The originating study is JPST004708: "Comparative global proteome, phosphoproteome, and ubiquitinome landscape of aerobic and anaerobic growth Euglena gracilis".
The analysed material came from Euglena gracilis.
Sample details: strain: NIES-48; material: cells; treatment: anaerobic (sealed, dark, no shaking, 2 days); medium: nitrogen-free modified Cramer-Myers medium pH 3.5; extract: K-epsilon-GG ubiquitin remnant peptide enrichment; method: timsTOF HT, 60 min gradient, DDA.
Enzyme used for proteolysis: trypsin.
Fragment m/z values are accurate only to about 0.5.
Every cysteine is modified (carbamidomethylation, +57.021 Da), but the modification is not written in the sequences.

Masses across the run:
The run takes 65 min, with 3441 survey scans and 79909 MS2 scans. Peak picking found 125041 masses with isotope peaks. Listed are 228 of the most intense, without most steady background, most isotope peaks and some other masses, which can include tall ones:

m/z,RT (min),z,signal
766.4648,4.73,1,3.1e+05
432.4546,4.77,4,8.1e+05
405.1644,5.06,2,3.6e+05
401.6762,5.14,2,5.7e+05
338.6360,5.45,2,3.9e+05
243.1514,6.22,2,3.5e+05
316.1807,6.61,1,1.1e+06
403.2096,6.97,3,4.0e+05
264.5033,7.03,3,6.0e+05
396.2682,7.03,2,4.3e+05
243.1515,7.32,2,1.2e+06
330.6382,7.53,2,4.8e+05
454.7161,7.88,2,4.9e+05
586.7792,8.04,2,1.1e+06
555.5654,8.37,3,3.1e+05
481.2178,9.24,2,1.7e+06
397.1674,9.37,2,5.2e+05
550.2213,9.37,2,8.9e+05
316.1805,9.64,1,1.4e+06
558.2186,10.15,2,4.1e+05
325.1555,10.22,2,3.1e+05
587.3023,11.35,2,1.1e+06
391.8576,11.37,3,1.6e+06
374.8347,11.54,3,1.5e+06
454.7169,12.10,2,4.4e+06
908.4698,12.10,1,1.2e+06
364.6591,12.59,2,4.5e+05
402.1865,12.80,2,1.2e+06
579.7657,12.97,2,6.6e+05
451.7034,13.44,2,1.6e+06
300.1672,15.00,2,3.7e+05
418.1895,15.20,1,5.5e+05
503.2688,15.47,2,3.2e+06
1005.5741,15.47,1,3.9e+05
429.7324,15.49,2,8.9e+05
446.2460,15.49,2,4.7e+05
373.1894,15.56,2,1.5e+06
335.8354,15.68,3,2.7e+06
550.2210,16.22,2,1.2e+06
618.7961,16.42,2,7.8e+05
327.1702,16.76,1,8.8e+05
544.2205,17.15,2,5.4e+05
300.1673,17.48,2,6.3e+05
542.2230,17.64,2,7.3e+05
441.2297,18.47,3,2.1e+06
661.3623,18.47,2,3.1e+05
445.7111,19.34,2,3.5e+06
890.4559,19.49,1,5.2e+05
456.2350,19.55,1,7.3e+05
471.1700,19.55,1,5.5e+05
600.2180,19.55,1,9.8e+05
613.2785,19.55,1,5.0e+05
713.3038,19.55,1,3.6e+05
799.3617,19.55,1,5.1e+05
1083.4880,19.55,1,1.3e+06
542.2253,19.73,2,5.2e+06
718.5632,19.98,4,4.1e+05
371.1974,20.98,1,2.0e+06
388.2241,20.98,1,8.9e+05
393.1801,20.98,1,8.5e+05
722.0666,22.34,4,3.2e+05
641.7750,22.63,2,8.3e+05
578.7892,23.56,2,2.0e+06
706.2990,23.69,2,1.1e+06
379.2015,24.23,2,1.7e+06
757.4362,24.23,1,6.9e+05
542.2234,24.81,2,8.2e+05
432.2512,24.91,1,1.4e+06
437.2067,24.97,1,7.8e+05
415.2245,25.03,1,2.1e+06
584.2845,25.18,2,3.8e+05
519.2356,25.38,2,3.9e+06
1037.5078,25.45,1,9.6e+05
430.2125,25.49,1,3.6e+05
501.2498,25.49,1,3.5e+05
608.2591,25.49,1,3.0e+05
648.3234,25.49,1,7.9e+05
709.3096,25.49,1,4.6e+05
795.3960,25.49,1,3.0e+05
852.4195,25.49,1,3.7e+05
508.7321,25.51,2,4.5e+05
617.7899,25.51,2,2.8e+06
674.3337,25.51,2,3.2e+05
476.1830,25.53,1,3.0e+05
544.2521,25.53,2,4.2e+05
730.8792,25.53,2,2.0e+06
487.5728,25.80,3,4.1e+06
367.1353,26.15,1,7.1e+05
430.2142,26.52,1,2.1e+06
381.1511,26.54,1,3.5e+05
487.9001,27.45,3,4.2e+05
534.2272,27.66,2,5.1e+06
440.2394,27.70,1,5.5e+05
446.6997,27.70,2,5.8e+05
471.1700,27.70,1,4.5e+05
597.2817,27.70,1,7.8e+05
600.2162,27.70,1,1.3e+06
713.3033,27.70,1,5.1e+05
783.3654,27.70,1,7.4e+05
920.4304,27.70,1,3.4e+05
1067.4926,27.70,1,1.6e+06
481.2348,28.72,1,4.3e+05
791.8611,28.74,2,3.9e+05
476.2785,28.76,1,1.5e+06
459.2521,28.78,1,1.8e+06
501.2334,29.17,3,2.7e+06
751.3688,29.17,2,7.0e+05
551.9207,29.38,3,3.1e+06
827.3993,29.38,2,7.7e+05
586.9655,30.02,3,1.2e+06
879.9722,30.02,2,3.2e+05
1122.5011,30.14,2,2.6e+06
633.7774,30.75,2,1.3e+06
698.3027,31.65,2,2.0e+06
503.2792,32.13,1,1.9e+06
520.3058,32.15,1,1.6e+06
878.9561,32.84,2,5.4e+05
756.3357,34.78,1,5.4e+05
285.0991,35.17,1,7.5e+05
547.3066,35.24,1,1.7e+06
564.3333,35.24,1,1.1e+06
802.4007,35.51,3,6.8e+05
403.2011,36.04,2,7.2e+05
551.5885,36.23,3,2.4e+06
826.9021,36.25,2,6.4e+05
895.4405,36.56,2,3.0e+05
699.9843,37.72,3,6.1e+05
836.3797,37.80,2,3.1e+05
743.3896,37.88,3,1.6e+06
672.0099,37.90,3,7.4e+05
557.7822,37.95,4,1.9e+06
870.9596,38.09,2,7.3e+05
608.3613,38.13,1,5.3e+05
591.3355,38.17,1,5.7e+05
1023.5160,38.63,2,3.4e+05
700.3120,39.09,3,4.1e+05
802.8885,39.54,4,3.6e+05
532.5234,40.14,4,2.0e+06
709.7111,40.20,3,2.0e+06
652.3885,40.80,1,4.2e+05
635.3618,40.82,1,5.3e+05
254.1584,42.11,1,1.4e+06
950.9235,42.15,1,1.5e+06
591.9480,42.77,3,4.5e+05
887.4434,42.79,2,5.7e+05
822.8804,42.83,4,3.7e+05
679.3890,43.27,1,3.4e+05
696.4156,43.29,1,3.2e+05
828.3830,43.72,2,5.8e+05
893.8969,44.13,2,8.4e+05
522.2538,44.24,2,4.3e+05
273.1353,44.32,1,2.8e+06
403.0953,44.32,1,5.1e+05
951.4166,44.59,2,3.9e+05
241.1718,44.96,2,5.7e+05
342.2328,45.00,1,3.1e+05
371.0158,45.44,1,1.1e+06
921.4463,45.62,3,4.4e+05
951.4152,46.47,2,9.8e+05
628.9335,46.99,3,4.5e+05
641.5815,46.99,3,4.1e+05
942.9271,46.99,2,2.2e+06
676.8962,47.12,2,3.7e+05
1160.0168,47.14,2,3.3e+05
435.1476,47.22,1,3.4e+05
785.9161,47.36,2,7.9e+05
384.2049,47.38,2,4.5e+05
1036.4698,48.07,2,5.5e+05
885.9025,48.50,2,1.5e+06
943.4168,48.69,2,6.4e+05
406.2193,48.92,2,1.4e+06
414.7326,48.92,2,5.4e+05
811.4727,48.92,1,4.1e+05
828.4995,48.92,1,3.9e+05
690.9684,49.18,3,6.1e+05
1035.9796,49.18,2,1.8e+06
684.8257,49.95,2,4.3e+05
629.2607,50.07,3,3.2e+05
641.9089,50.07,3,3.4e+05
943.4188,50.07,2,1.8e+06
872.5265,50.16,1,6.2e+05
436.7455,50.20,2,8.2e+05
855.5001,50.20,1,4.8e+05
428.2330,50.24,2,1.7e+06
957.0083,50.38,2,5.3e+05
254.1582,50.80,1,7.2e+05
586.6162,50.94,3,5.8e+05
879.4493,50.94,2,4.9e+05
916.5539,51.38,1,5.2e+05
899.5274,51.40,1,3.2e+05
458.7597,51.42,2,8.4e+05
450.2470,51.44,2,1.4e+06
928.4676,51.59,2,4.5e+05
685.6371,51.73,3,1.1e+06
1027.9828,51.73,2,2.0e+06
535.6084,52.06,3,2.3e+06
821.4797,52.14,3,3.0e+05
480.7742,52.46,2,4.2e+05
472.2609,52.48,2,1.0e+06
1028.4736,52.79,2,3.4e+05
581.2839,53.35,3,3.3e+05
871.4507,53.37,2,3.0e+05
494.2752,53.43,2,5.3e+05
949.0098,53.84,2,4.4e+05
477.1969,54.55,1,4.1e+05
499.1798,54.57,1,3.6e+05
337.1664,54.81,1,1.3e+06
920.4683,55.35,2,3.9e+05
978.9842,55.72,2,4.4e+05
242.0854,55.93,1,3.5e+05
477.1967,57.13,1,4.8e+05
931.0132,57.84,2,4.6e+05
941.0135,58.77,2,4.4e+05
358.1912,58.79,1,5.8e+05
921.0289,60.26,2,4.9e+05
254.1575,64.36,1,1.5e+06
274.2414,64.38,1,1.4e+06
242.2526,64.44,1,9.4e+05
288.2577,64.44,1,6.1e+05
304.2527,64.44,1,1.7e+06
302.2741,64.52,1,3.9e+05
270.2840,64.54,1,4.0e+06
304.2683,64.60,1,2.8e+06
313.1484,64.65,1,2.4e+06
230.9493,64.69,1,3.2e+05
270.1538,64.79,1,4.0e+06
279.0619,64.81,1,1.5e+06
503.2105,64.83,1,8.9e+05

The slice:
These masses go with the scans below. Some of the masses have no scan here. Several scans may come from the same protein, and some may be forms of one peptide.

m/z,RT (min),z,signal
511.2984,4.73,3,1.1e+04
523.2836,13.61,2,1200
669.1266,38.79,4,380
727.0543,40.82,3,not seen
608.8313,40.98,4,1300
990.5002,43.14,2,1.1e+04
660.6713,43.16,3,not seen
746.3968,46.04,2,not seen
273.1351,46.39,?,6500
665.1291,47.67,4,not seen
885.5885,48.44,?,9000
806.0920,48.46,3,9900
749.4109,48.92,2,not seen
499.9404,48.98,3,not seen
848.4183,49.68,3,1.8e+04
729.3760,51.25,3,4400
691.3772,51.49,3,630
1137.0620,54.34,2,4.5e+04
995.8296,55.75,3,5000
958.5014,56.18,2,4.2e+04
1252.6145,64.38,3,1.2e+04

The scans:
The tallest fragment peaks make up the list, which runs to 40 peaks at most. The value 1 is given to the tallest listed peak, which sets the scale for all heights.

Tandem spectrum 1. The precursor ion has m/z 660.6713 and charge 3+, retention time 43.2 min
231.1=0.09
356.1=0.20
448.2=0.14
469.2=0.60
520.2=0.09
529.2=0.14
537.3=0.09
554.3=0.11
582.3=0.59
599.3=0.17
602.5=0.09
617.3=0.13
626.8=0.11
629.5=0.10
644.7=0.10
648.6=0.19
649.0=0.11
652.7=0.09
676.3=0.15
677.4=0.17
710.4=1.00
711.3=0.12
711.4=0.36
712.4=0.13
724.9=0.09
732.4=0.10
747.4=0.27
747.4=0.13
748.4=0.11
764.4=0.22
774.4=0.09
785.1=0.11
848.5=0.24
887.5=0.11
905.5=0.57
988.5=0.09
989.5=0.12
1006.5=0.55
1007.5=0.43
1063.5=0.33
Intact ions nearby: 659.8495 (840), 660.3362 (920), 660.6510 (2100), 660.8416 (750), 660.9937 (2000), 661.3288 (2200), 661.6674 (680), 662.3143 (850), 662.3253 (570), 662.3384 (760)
Putative peptide: PEELLQYTTGTADITLSK [99%]
Fragment annotation:
  356.1 b3
  448.2 y4
  469.2 b4
  529.2 b9-H2O++
  554.3 y11++ or a5
  582.3 b5
  617.3 b11++
  626.8 y12-H2O++
  652.7 b12++
  676.3 y6
  710.4 b6 or b13++
  747.4 y7
  848.5 y8
  887.5 y9-H2O
  905.5 y9
  988.5 y10-H2O
  989.5 y10-NH3
  1006.5 y10
  1007.5 y10 isotope

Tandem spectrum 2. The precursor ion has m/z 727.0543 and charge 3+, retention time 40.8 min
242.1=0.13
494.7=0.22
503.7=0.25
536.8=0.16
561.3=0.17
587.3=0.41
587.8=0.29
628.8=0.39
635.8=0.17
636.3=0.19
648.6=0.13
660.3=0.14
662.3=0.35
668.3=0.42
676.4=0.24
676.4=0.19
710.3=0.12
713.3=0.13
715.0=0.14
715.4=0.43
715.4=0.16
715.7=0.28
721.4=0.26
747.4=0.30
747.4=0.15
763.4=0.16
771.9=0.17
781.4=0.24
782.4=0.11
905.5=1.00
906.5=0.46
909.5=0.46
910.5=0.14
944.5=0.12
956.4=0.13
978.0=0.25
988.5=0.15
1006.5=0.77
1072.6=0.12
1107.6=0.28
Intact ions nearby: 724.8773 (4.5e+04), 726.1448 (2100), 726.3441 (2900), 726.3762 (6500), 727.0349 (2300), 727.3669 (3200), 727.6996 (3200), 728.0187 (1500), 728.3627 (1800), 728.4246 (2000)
Relative to scan 1, the neutral mass is about 199.15 Da heavier. The peaks in common include that scan's y6, y7, y9 and y10. Shifted by that mass: that scan's b4 to 668.3 (b6 here), b5 to 781.4 (b7 here).
Putative peptide: AKPEELLQYTTGTADITLSK [90%]
Fragment annotation:
  494.7 y10-H2O++
  503.7 y10++
  536.8 b9++
  561.3 y5
  587.3 b10++
  628.8 b11-H2O++
  636.3 y12++
  668.3 b6
  676.4 y6
  721.4 p-H2O+++
  747.4 y7
  763.4 b7-H2O
  781.4 b7
  782.4 b7 isotope
  905.5 y9
  906.5 y9 isotope
  909.5 b8
  910.5 b8 isotope
  988.5 y10-H2O
  1006.5 y10
  1072.6 b9
  1107.6 y11

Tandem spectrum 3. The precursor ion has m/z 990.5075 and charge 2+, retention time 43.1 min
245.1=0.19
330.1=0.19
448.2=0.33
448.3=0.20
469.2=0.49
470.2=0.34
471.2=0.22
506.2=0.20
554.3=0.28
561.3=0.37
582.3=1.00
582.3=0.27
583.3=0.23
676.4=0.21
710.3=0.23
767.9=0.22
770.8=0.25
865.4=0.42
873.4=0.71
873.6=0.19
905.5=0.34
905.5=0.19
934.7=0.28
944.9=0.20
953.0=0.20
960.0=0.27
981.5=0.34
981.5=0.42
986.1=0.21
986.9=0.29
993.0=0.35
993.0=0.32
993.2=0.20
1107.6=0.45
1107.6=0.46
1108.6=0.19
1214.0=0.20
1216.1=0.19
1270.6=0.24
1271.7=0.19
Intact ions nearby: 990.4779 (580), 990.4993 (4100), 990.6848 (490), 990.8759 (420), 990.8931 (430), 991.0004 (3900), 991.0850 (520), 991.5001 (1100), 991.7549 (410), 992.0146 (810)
Same neutral mass as scan 1, in a different charge state and at about the same time. Recurring here: scan 1's b4, b5, y4, y6 and y9.
Putative peptide: PEELLQYTTGTADITLSK [90%]
Fragment annotation:
  330.1 y3-NH3
  448.2 y4
  469.2 b4
  554.3 a5 or y11++
  561.3 y5
  582.3 b5
  676.4 y6
  710.3 b6
  873.4 b7
  905.5 y9
  981.5 p-H2O++
  1107.6 y11
  1108.6 y11 isotope
  1270.6 y12
  1271.7 y12 isotope

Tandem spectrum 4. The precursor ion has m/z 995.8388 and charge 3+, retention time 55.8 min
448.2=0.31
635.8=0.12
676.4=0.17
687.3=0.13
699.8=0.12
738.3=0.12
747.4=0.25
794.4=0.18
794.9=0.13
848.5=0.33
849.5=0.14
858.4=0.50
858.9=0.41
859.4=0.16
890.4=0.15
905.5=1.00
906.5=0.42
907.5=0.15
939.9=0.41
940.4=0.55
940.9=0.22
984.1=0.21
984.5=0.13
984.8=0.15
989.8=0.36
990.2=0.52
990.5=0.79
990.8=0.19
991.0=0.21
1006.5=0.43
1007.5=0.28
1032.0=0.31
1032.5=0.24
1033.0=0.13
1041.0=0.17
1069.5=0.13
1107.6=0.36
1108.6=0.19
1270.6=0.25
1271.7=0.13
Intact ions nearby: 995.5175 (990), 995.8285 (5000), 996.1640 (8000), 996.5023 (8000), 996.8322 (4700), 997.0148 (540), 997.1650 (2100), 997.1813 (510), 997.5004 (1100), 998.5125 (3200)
Compared with scan 2, this peptide measures about 806.35 Da heavier. The peaks in common include scan 2's y6, y7, y9, y10 and y11.
Putative peptide: GFDPWGFAKPEELLQYTTGTADITLSK [90%]
Fragment annotation:
  448.2 y4
  635.8 y12++
  676.4 y6
  699.8 y13++
  738.3 b13++
  747.4 y7
  794.4 b14++
  848.5 y8
  849.5 y8 isotope
  858.4 b15++
  905.5 y9
  906.5 y9 isotope
  940.4 b16++
  989.8 p-H2O+++
  990.5 y18++ or b17++
  1006.5 y10
  1007.5 y10 isotope
  1032.0 b18-H2O++
  1041.0 b18++
  1069.5 b19++
  1107.6 y11
  1108.6 y11 isotope
  1270.6 y12
  1271.7 y12 isotope

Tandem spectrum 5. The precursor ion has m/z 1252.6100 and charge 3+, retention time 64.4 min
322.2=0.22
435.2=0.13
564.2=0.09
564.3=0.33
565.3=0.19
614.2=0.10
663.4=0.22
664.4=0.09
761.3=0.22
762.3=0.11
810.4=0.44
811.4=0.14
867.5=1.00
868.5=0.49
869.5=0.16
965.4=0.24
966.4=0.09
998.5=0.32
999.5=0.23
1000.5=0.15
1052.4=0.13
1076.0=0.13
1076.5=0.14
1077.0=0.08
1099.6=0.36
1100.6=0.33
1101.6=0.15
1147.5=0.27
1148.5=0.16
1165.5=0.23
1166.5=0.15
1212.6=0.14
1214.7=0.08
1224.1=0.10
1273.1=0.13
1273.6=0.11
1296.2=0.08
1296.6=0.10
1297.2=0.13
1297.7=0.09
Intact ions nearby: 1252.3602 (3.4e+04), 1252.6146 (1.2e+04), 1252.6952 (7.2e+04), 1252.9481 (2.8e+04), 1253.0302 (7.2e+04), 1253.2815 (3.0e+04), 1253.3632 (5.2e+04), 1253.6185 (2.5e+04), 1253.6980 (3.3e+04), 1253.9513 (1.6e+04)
Putative peptide: EGYTYFGFSLPFSGSQITWFEVLTMGFVEIFR [90%]
Fragment annotation:
  322.2 y2
  435.2 y3
  564.3 y4
  614.2 b5
  663.4 y5
  664.4 y5 isotope
  761.3 b6
  762.3 b6 isotope
  810.4 y6
  811.4 y6 isotope
  867.5 y7
  868.5 y7 isotope
  965.4 b8
  966.4 b8 isotope
  998.5 y8
  999.5 y8 isotope
  1052.4 b9
  1076.0 b19-H2O++
  1099.6 y9
  1147.5 b10-H2O
  1148.5 b10-H2O isotope
  1165.5 b10
  1166.5 b10 isotope
  1212.6 y10
  1273.1 b22++
  1296.6 y22++

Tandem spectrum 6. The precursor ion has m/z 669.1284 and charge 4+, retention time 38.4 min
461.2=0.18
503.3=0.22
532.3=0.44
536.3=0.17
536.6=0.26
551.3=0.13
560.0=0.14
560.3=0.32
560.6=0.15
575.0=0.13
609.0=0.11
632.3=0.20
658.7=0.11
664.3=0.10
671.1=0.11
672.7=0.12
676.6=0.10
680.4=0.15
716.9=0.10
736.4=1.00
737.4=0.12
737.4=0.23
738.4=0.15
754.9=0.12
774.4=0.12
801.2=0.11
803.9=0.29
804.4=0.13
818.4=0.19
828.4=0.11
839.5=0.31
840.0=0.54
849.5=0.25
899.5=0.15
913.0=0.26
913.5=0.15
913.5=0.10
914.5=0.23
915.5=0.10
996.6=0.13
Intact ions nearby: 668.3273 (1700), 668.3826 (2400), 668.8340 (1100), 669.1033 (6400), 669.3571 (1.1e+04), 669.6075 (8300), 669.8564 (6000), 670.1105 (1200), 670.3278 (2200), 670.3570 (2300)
Putative peptide: LKEAEIKHARLAM(ox)VAFLGFATAAAK [90%]
Fragment annotation:
  461.2 y5
  532.3 y6
  560.3 b15+++
  736.4 y8
  737.4 y8 isotope
  754.9 b13++
  803.9 b14++
  840.0 b15++
  849.5 y9
  913.0 b16++
  996.6 y10

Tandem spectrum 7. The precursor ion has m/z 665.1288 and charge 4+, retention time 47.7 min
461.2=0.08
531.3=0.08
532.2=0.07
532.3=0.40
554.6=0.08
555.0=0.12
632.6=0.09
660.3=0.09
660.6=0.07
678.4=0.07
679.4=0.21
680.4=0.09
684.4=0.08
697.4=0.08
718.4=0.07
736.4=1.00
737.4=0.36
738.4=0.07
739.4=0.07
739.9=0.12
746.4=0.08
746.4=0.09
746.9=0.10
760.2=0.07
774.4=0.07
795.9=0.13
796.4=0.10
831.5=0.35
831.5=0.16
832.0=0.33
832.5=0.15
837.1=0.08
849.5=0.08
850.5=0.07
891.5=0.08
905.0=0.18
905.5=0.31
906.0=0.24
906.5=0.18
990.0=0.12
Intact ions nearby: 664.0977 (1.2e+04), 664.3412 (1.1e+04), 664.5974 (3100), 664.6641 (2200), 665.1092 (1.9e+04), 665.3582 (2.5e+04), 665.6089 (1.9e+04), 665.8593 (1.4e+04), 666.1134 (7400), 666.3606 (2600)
Compared with scan 6, the neutral mass is about 16.00 Da lighter. The peaks in common include scan 6's y5, y6, y8 and y9. Moved by the same mass, divided by the ion's charge: scan 6's b13++ to 746.9, b14++ to 795.9, b15+++ to 555.0, b16++ to 905.5.
Putative peptide: LKEAEIKHARLAMVAFLGFATAAAK [90%]
Fragment annotation:
  461.2 y5
  531.3 b14+++
  532.3 y6
  555.0 b15+++
  679.4 y7
  680.4 y7 isotope
  684.4 b6
  718.4 y8-H2O
  736.4 y8
  737.4 y8 isotope
  746.9 b13++
  795.9 b14++
  831.5 b15++
  849.5 y9
  905.5 b16++
  990.0 b18++

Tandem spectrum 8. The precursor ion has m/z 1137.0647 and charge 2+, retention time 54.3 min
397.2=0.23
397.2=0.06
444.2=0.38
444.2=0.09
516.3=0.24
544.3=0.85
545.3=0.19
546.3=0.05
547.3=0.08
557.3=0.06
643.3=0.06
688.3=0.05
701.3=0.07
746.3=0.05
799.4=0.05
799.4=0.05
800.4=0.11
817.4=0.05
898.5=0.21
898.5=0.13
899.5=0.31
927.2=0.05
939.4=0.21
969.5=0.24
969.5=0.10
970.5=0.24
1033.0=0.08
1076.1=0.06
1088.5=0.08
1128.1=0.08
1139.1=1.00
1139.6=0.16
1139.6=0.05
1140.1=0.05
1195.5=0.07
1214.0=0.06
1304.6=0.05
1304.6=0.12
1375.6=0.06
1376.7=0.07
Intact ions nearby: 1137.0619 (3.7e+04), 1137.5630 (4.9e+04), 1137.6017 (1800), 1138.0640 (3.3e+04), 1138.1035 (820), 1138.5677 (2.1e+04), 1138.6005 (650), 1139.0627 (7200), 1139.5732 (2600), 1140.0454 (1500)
Putative peptide: PLWFPSAVAPDYLDGSLPGDR [99%]
Fragment annotation:
  397.2 b3
  444.2 y4
  516.3 a4
  544.3 b4
  545.3 b4 isotope
  547.3 y10++
  557.3 y5
  688.3 y13++
  701.3 y7
  799.4 b7
  817.4 y16++
  898.5 b8
  939.4 y18++
  969.5 b9
  1088.5 y20++
  1128.1 p-H2O++
  1304.6 y12
  1375.6 y13

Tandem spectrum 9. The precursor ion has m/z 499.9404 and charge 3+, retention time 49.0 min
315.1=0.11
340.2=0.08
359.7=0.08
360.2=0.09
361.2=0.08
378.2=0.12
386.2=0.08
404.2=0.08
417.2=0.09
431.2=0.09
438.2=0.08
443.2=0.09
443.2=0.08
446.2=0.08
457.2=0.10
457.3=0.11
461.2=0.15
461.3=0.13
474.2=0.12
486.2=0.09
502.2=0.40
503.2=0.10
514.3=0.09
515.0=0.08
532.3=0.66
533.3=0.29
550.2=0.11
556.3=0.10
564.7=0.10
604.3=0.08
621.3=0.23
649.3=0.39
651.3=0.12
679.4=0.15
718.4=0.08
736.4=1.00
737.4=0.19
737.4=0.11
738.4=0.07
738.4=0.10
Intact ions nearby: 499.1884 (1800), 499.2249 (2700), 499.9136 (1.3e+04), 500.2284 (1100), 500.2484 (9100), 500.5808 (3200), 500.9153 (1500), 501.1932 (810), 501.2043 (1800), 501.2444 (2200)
Relative to scan 6, the neutral mass is about 1175.69 Da lighter. The peaks in common include that scan's y5, y6 and y8.
Putative peptide: LAM(ox)VAFLGFATAAAK [99%]
Fragment annotation:
  340.2 y7++
  360.2 y4
  431.2 b4
  443.2 y5-H2O
  461.2 y5
  474.2 a5
  502.2 b5
  503.2 b5 isotope
  514.3 y6-H2O
  532.3 y6
  533.3 y6 isotope
  621.3 a6
  649.3 b6
  679.4 y7
  736.4 y8
  737.4 y8 isotope

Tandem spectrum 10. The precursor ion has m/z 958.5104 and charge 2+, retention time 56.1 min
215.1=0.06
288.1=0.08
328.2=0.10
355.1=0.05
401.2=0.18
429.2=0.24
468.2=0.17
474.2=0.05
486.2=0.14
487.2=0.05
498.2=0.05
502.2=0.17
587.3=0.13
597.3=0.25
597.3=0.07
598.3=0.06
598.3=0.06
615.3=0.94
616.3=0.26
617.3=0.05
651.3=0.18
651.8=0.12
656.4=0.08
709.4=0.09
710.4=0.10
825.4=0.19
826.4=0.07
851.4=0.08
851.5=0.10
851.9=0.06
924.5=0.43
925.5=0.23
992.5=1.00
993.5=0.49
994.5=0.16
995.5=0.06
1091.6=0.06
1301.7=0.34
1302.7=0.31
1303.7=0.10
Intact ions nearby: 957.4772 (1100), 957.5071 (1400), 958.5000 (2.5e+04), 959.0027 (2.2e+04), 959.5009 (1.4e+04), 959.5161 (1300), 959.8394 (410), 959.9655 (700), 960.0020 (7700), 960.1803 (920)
Putative peptide: DVLTGEPLVPWSSAFGLK [90%]
Fragment annotation:
  215.1 b2
  328.2 b3
  401.2 a4
  429.2 b4
  468.2 b5-H2O
  486.2 b5
  487.2 b5 isotope
  587.3 a6
  597.3 b6-H2O
  615.3 b6
  616.3 b6 isotope
  651.3 y12++
  709.4 y7
  825.4 b8
  826.4 b8 isotope
  851.5 y16++
  924.5 b9
  925.5 b9 isotope
  992.5 y9
  993.5 y9 isotope
  1091.6 y10
  1301.7 y12
  1302.7 y12 isotope

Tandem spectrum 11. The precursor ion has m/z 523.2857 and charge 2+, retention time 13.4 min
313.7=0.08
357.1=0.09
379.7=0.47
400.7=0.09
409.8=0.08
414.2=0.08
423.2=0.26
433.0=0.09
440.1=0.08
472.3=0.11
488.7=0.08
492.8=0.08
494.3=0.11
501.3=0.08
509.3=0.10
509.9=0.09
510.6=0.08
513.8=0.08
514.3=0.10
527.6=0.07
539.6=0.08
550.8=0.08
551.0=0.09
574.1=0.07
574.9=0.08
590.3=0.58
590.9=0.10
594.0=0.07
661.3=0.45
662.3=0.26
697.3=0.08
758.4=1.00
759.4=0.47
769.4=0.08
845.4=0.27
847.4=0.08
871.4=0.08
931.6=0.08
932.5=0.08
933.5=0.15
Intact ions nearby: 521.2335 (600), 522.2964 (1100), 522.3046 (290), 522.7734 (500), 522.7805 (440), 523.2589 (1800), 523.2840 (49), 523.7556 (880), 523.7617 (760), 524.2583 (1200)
Putative peptide: LSSPATLNSR [95%]
Fragment annotation:
  357.1 a4
  379.7 y7++
  423.2 y8++
  472.3 y4-NH3
  514.3 p-H2O++
  590.3 y5
  661.3 y6
  758.4 y7
  759.4 y7 isotope
  845.4 y8
  871.4 b9
  932.5 y9

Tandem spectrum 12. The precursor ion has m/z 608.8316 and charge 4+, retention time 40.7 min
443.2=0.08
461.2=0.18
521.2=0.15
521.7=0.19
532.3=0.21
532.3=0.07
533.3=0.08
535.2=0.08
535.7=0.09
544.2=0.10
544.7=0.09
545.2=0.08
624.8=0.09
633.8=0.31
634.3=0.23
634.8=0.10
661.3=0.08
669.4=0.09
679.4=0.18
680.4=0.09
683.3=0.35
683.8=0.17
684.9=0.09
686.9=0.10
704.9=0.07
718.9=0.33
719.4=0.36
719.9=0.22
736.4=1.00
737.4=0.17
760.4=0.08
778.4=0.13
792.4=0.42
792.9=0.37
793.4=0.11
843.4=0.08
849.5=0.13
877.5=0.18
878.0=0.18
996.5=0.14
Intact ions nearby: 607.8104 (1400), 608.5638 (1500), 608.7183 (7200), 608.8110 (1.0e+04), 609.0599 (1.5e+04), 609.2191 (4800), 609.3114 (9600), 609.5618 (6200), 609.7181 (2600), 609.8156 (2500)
Compared with scan 6, this peptide measures about 241.19 Da lighter. Recurring here: that scan's y5, y6, y8, y9 and y10. Shifted by that mass, divided by the ion's charge: that scan's b13++ to 633.8 (b11++ here), b14++ to 683.3 (b12++ here), b16++ to 792.4 (b14++ here).
Putative peptide: EAEIKHARLAM(ox)VAFLGFATAAAK [90%]
Fragment annotation:
  443.2 b4
  461.2 y5
  532.3 y6
  624.8 b11-H2O++
  633.8 b11++
  661.3 y7-H2O
  679.4 y7
  683.3 b12++
  718.9 b13++
  736.4 y8
  737.4 y8 isotope
  792.4 b14++
  849.5 y9
  878.0 b16++
  996.5 y10

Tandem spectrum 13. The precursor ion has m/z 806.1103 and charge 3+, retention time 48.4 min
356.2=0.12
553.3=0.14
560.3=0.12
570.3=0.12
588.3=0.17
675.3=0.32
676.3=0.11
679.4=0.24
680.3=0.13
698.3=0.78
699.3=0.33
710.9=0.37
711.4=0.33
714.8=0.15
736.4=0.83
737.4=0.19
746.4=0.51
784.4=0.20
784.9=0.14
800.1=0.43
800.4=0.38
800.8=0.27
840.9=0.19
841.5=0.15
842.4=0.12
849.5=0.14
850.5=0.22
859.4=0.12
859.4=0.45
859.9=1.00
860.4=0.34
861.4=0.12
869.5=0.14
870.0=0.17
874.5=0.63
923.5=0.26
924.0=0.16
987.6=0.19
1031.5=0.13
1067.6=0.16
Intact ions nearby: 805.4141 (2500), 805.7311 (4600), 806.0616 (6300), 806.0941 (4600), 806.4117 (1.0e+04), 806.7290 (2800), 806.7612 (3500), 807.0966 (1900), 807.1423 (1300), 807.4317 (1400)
Against scan 12, this peptide measures about 15.99 Da lighter. The peaks in common include scan 12's y7, y8 and y9. Shifted by that mass, divided by the ion's charge: that scan's b12++ to 675.3, b13++ to 710.9, b14++ to 784.4, b16++ to 870.0.
Putative peptide: EAEIKHARLAMVAFLGFATAAAK [90%]
Fragment annotation:
  553.3 b5-H2O
  560.3 b10++
  675.3 b12++
  679.4 y7
  680.3 y7 isotope
  710.9 b13++
  736.4 y8
  737.4 y8 isotope
  784.4 b14++
  800.1 p-H2O+++
  840.9 b15++
  849.5 y9
  870.0 b16++
  923.5 y18++
  987.6 y19++
  1031.5 b9-NH3
  1067.6 y11

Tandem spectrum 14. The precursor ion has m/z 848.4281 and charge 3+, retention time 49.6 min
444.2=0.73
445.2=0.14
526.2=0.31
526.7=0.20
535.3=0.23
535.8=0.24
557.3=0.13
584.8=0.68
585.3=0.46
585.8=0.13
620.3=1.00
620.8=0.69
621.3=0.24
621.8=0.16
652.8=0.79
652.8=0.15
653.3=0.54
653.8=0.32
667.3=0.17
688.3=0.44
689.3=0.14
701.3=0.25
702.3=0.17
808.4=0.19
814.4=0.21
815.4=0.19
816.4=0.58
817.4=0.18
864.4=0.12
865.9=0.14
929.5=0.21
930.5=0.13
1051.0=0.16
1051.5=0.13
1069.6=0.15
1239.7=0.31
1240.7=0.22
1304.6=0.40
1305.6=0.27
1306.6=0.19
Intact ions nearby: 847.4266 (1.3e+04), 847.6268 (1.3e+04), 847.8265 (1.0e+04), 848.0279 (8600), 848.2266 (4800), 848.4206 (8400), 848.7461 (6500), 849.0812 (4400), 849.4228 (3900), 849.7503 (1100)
Compared with scan 8, the neutral mass is about 270.15 Da heavier. Shared peaks include scan 8's y4, y5, y7, y12 and y13++. Moved by the same mass: scan 8's b3 to 667.3 (b6 here), b4 to 814.4 (b7 here), b7 to 1069.6 (b10 here), b9 to 1239.7 (b12 here).
Putative peptide: GGRPLWFPSAVAPDYLDGSLPGDR [90%]
Fragment annotation:
  444.2 y4
  445.2 y4 isotope
  535.8 b10++
  557.3 y5
  584.8 b11++
  620.3 b12++
  652.8 y12++
  667.3 b6
  688.3 y13++
  701.3 y7
  814.4 b7
  816.4 y8
  817.4 y8 isotope
  864.4 b16++
  865.9 y17++
  929.5 y9
  930.5 y9 isotope
  1051.0 b20++
  1051.5 b10-H2O
  1069.6 b10
  1239.7 b12
  1240.7 b12 isotope
  1304.6 y12
  1305.6 y12 isotope

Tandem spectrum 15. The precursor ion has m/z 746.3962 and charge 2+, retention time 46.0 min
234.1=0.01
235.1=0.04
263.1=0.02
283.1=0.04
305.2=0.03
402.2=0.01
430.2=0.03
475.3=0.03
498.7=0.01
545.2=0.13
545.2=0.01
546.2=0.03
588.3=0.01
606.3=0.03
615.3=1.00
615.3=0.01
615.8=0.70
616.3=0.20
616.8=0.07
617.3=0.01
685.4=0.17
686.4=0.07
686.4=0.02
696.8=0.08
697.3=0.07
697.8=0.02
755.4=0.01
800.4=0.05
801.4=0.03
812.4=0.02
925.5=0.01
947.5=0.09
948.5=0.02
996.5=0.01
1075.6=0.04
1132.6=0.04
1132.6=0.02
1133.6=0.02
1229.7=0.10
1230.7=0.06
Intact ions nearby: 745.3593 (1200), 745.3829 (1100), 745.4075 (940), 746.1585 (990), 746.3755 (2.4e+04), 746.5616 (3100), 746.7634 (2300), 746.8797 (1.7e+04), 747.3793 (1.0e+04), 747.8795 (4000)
Putative peptide: VYPGGAFDPLGLASK [99%]
Fragment annotation:
  234.1 y2
  235.1 a2
  263.1 b2
  305.2 y3
  475.3 y5
  545.2 b6
  588.3 y6
  606.3 y13-H2O++
  615.3 y13++
  685.4 y7
  686.4 y7 isotope
  696.8 y14++
  800.4 y8
  801.4 y8 isotope
  947.5 y9
  948.5 y9 isotope
  1075.6 y11
  1132.6 y12
  1229.7 y13

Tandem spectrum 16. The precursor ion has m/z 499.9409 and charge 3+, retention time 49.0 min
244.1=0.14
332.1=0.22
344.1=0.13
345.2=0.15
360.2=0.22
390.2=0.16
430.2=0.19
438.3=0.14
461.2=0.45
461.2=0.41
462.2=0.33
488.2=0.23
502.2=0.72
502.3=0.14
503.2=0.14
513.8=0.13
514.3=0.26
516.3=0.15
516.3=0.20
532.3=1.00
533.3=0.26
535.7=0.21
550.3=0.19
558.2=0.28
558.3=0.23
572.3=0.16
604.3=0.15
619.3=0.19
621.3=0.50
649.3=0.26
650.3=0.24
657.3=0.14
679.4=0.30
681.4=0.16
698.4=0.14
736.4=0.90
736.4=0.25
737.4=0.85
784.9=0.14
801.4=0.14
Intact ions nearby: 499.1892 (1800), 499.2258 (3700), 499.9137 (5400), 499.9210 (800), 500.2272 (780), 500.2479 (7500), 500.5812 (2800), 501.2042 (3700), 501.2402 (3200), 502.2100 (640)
Same precursor as scan 9 and at about the same time. Shared peaks include scan 9's b5, b6, y4, y5, y6, y7 and y8.
Putative peptide: LAM(ox)VAFLGFATAAAK [99%]
Fragment annotation:
  332.1 b3
  360.2 y4
  461.2 y5
  502.2 b5
  514.3 y6-H2O
  532.3 y6
  533.3 y6 isotope
  621.3 a6
  649.3 b6
  657.3 y13++
  679.4 y7
  736.4 y8
  801.4 b8-H2O

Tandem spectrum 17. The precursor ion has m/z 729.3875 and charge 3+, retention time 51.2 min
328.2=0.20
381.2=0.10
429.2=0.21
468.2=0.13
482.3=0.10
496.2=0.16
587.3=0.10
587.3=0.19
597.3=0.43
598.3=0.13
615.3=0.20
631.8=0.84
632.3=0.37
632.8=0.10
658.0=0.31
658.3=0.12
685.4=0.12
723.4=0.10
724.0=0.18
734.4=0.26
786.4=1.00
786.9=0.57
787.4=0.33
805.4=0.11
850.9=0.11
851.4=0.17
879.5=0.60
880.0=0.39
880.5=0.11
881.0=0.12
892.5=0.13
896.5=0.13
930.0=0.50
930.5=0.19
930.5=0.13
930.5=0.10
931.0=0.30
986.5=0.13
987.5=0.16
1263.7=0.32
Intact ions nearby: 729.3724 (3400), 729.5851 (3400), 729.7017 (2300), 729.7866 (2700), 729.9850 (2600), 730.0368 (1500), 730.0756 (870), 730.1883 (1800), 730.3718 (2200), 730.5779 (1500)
Relative to scan 10, the neutral mass is about 270.13 Da heavier. Recurring here: scan 10's b3, b4 and b6. Moved by the same mass, divided by the ion's charge: that scan's y12++ to 786.4 (y13++ here), y16++ to 986.5 (y17++ here).
Putative peptide: DVLTGEPLVPWSSAFGLK(gg)R [99%]
Fragment annotation:
  328.2 b3
  429.2 b4
  468.2 b5-H2O
  587.3 y4
  597.3 b6-H2O
  598.3 b6-H2O isotope
  615.3 b6
  631.8 y10++
  658.0 y17+++
  723.4 p-H2O+++
  734.4 y5
  786.4 y13++
  805.4 y6
  851.4 y14++
  879.5 y15++
  892.5 y7
  930.0 y16++
  986.5 y17++

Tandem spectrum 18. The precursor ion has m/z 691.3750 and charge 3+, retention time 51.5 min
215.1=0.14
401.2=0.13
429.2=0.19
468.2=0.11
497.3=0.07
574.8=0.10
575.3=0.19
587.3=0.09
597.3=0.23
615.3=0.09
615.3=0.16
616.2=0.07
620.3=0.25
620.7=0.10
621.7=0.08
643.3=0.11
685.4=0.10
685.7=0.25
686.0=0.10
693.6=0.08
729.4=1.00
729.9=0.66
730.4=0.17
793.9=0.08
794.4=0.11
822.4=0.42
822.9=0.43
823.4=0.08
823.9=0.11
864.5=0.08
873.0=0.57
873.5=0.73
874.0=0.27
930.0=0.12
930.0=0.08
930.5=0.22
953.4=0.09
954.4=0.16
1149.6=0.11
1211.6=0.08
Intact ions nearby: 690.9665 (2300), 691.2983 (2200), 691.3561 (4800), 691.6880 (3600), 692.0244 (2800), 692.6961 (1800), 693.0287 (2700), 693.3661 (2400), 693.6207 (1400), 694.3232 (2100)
Relative to scan 17, the neutral mass is about 114.04 Da lighter. Recurring here: that scan's b4 and b6. Shifted by that mass, divided by the ion's charge: scan 17's y5 to 620.3, y10++ to 575.3, y13++ to 729.4, y14++ to 794.4, y15++ to 822.9.
Putative peptide: DVLTGEPLVPWSSAFGLKR [90%]
Fragment annotation:
  215.1 b2
  401.2 a4
  429.2 b4
  468.2 b5-H2O
  575.3 y10++
  587.3 a6
  597.3 b6-H2O
  615.3 b6
  616.2 b6 isotope
  620.3 y5
  685.7 p-H2O+++
  729.4 y13++
  794.4 y14++
  822.9 y15++
  873.5 y16++
  930.0 y17++

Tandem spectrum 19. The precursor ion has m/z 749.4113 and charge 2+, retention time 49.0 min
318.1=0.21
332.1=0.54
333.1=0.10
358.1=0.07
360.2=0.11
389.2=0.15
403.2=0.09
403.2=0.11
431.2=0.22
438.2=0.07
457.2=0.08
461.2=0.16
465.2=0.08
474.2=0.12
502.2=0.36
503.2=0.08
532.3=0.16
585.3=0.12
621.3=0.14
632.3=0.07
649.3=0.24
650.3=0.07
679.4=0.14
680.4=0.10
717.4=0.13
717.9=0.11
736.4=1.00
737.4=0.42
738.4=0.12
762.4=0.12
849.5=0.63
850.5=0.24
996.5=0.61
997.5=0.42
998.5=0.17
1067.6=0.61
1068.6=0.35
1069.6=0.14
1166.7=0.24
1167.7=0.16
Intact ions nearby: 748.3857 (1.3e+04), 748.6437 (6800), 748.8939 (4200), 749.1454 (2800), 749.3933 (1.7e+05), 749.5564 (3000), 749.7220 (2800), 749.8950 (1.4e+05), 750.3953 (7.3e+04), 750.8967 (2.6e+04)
The same neutral mass as scan 16, at another charge and at about the same time. The peaks in common include scan 16's b3, b5, b6, y4, y5, y6, y7 and y8.
Putative peptide: LAM(ox)VAFLGFATAAAK [99%]
Fragment annotation:
  332.1 b3
  360.2 y4
  403.2 a4
  431.2 b4
  461.2 y5
  474.2 a5
  502.2 b5
  503.2 b5 isotope
  532.3 y6
  621.3 a6
  632.3 b6-NH3
  649.3 b6
  650.3 b6 isotope
  679.4 y7
  736.4 y8
  737.4 y8 isotope
  762.4 b7
  849.5 y9
  850.5 y9 isotope
  996.5 y10
  997.5 y10 isotope
  1067.6 y11
  1068.6 y11 isotope
  1166.7 y12
  1167.7 y12 isotope

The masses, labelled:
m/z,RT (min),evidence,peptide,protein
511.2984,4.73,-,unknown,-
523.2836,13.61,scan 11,LSSPATLNSR,"Trypsin (P00761) of Sus scrofa, a contaminant"
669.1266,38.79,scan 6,LKEAEIKHARLAM(ox)VAFLGFATAAAK,Chloroplast light-harvesting protein CP29 Lhcb4 (A4QPH7)
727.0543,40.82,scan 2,AKPEELLQYTTGTADITLSK,Chloroplast light-harvesting protein CP29 Lhcb4 (A4QPH7)
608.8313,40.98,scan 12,EAEIKHARLAM(ox)VAFLGFATAAAK,Chloroplast light-harvesting protein CP29 Lhcb4 (A4QPH7)
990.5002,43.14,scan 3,PEELLQYTTGTADITLSK,Chloroplast light-harvesting protein CP29 Lhcb4 (A4QPH7)
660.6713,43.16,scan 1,PEELLQYTTGTADITLSK,Chloroplast light-harvesting protein CP29 Lhcb4 (A4QPH7)
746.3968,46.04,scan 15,VYPGGAFDPLGLASK,Chloroplast light-harvesting protein CP29 Lhcb4 (A4QPH7)
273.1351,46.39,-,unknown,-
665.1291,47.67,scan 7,LKEAEIKHARLAMVAFLGFATAAAK,Chloroplast light-harvesting protein CP29 Lhcb4 (A4QPH7)
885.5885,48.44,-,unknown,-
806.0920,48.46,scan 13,EAEIKHARLAMVAFLGFATAAAK,Chloroplast light-harvesting protein CP29 Lhcb4 (A4QPH7)
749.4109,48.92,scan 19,LAM(ox)VAFLGFATAAAK,Chloroplast light-harvesting protein CP29 Lhcb4 (A4QPH7)
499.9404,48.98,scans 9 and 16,LAM(ox)VAFLGFATAAAK,Chloroplast light-harvesting protein CP29 Lhcb4 (A4QPH7)
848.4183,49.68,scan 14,GGRPLWFPSAVAPDYLDGSLPGDR,Chloroplast light-harvesting protein CP29 Lhcb4 (A4QPH7)
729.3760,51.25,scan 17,DVLTGEPLVPWSSAFGLK(gg)R,Chloroplast light-harvesting protein CP29 Lhcb4 (A4QPH7)
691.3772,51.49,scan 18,DVLTGEPLVPWSSAFGLKR,Chloroplast light-harvesting protein CP29 Lhcb4 (A4QPH7)
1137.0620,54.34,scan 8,PLWFPSAVAPDYLDGSLPGDR,Chloroplast light-harvesting protein CP29 Lhcb4 (A4QPH7)
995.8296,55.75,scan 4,GFDPWGFAKPEELLQYTTGTADITLSK,Chloroplast light-harvesting protein CP29 Lhcb4 (A4QPH7)
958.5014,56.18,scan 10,DVLTGEPLVPWSSAFGLK,Chloroplast light-harvesting protein CP29 Lhcb4 (A4QPH7)
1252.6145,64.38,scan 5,EGYTYFGFSLPFSGSQITWFEVLTMGFVEIFR,Chloroplast light-harvesting protein CP29 Lhcb4 (A4QPH7)

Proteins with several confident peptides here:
- Scans 1, 2, 3, 4, 5, 6, 7, 8, 9, 10, 12, 13, 14, 15, 16, 17, 18 and 19: 12 peptides of Chloroplast light-harvesting protein CP29 Lhcb4 (A4QPH7, Euglena gracilis). These scans cover residues 35-85, 100-118, 158-189, 199-213 and 221-245 of its 263 residues.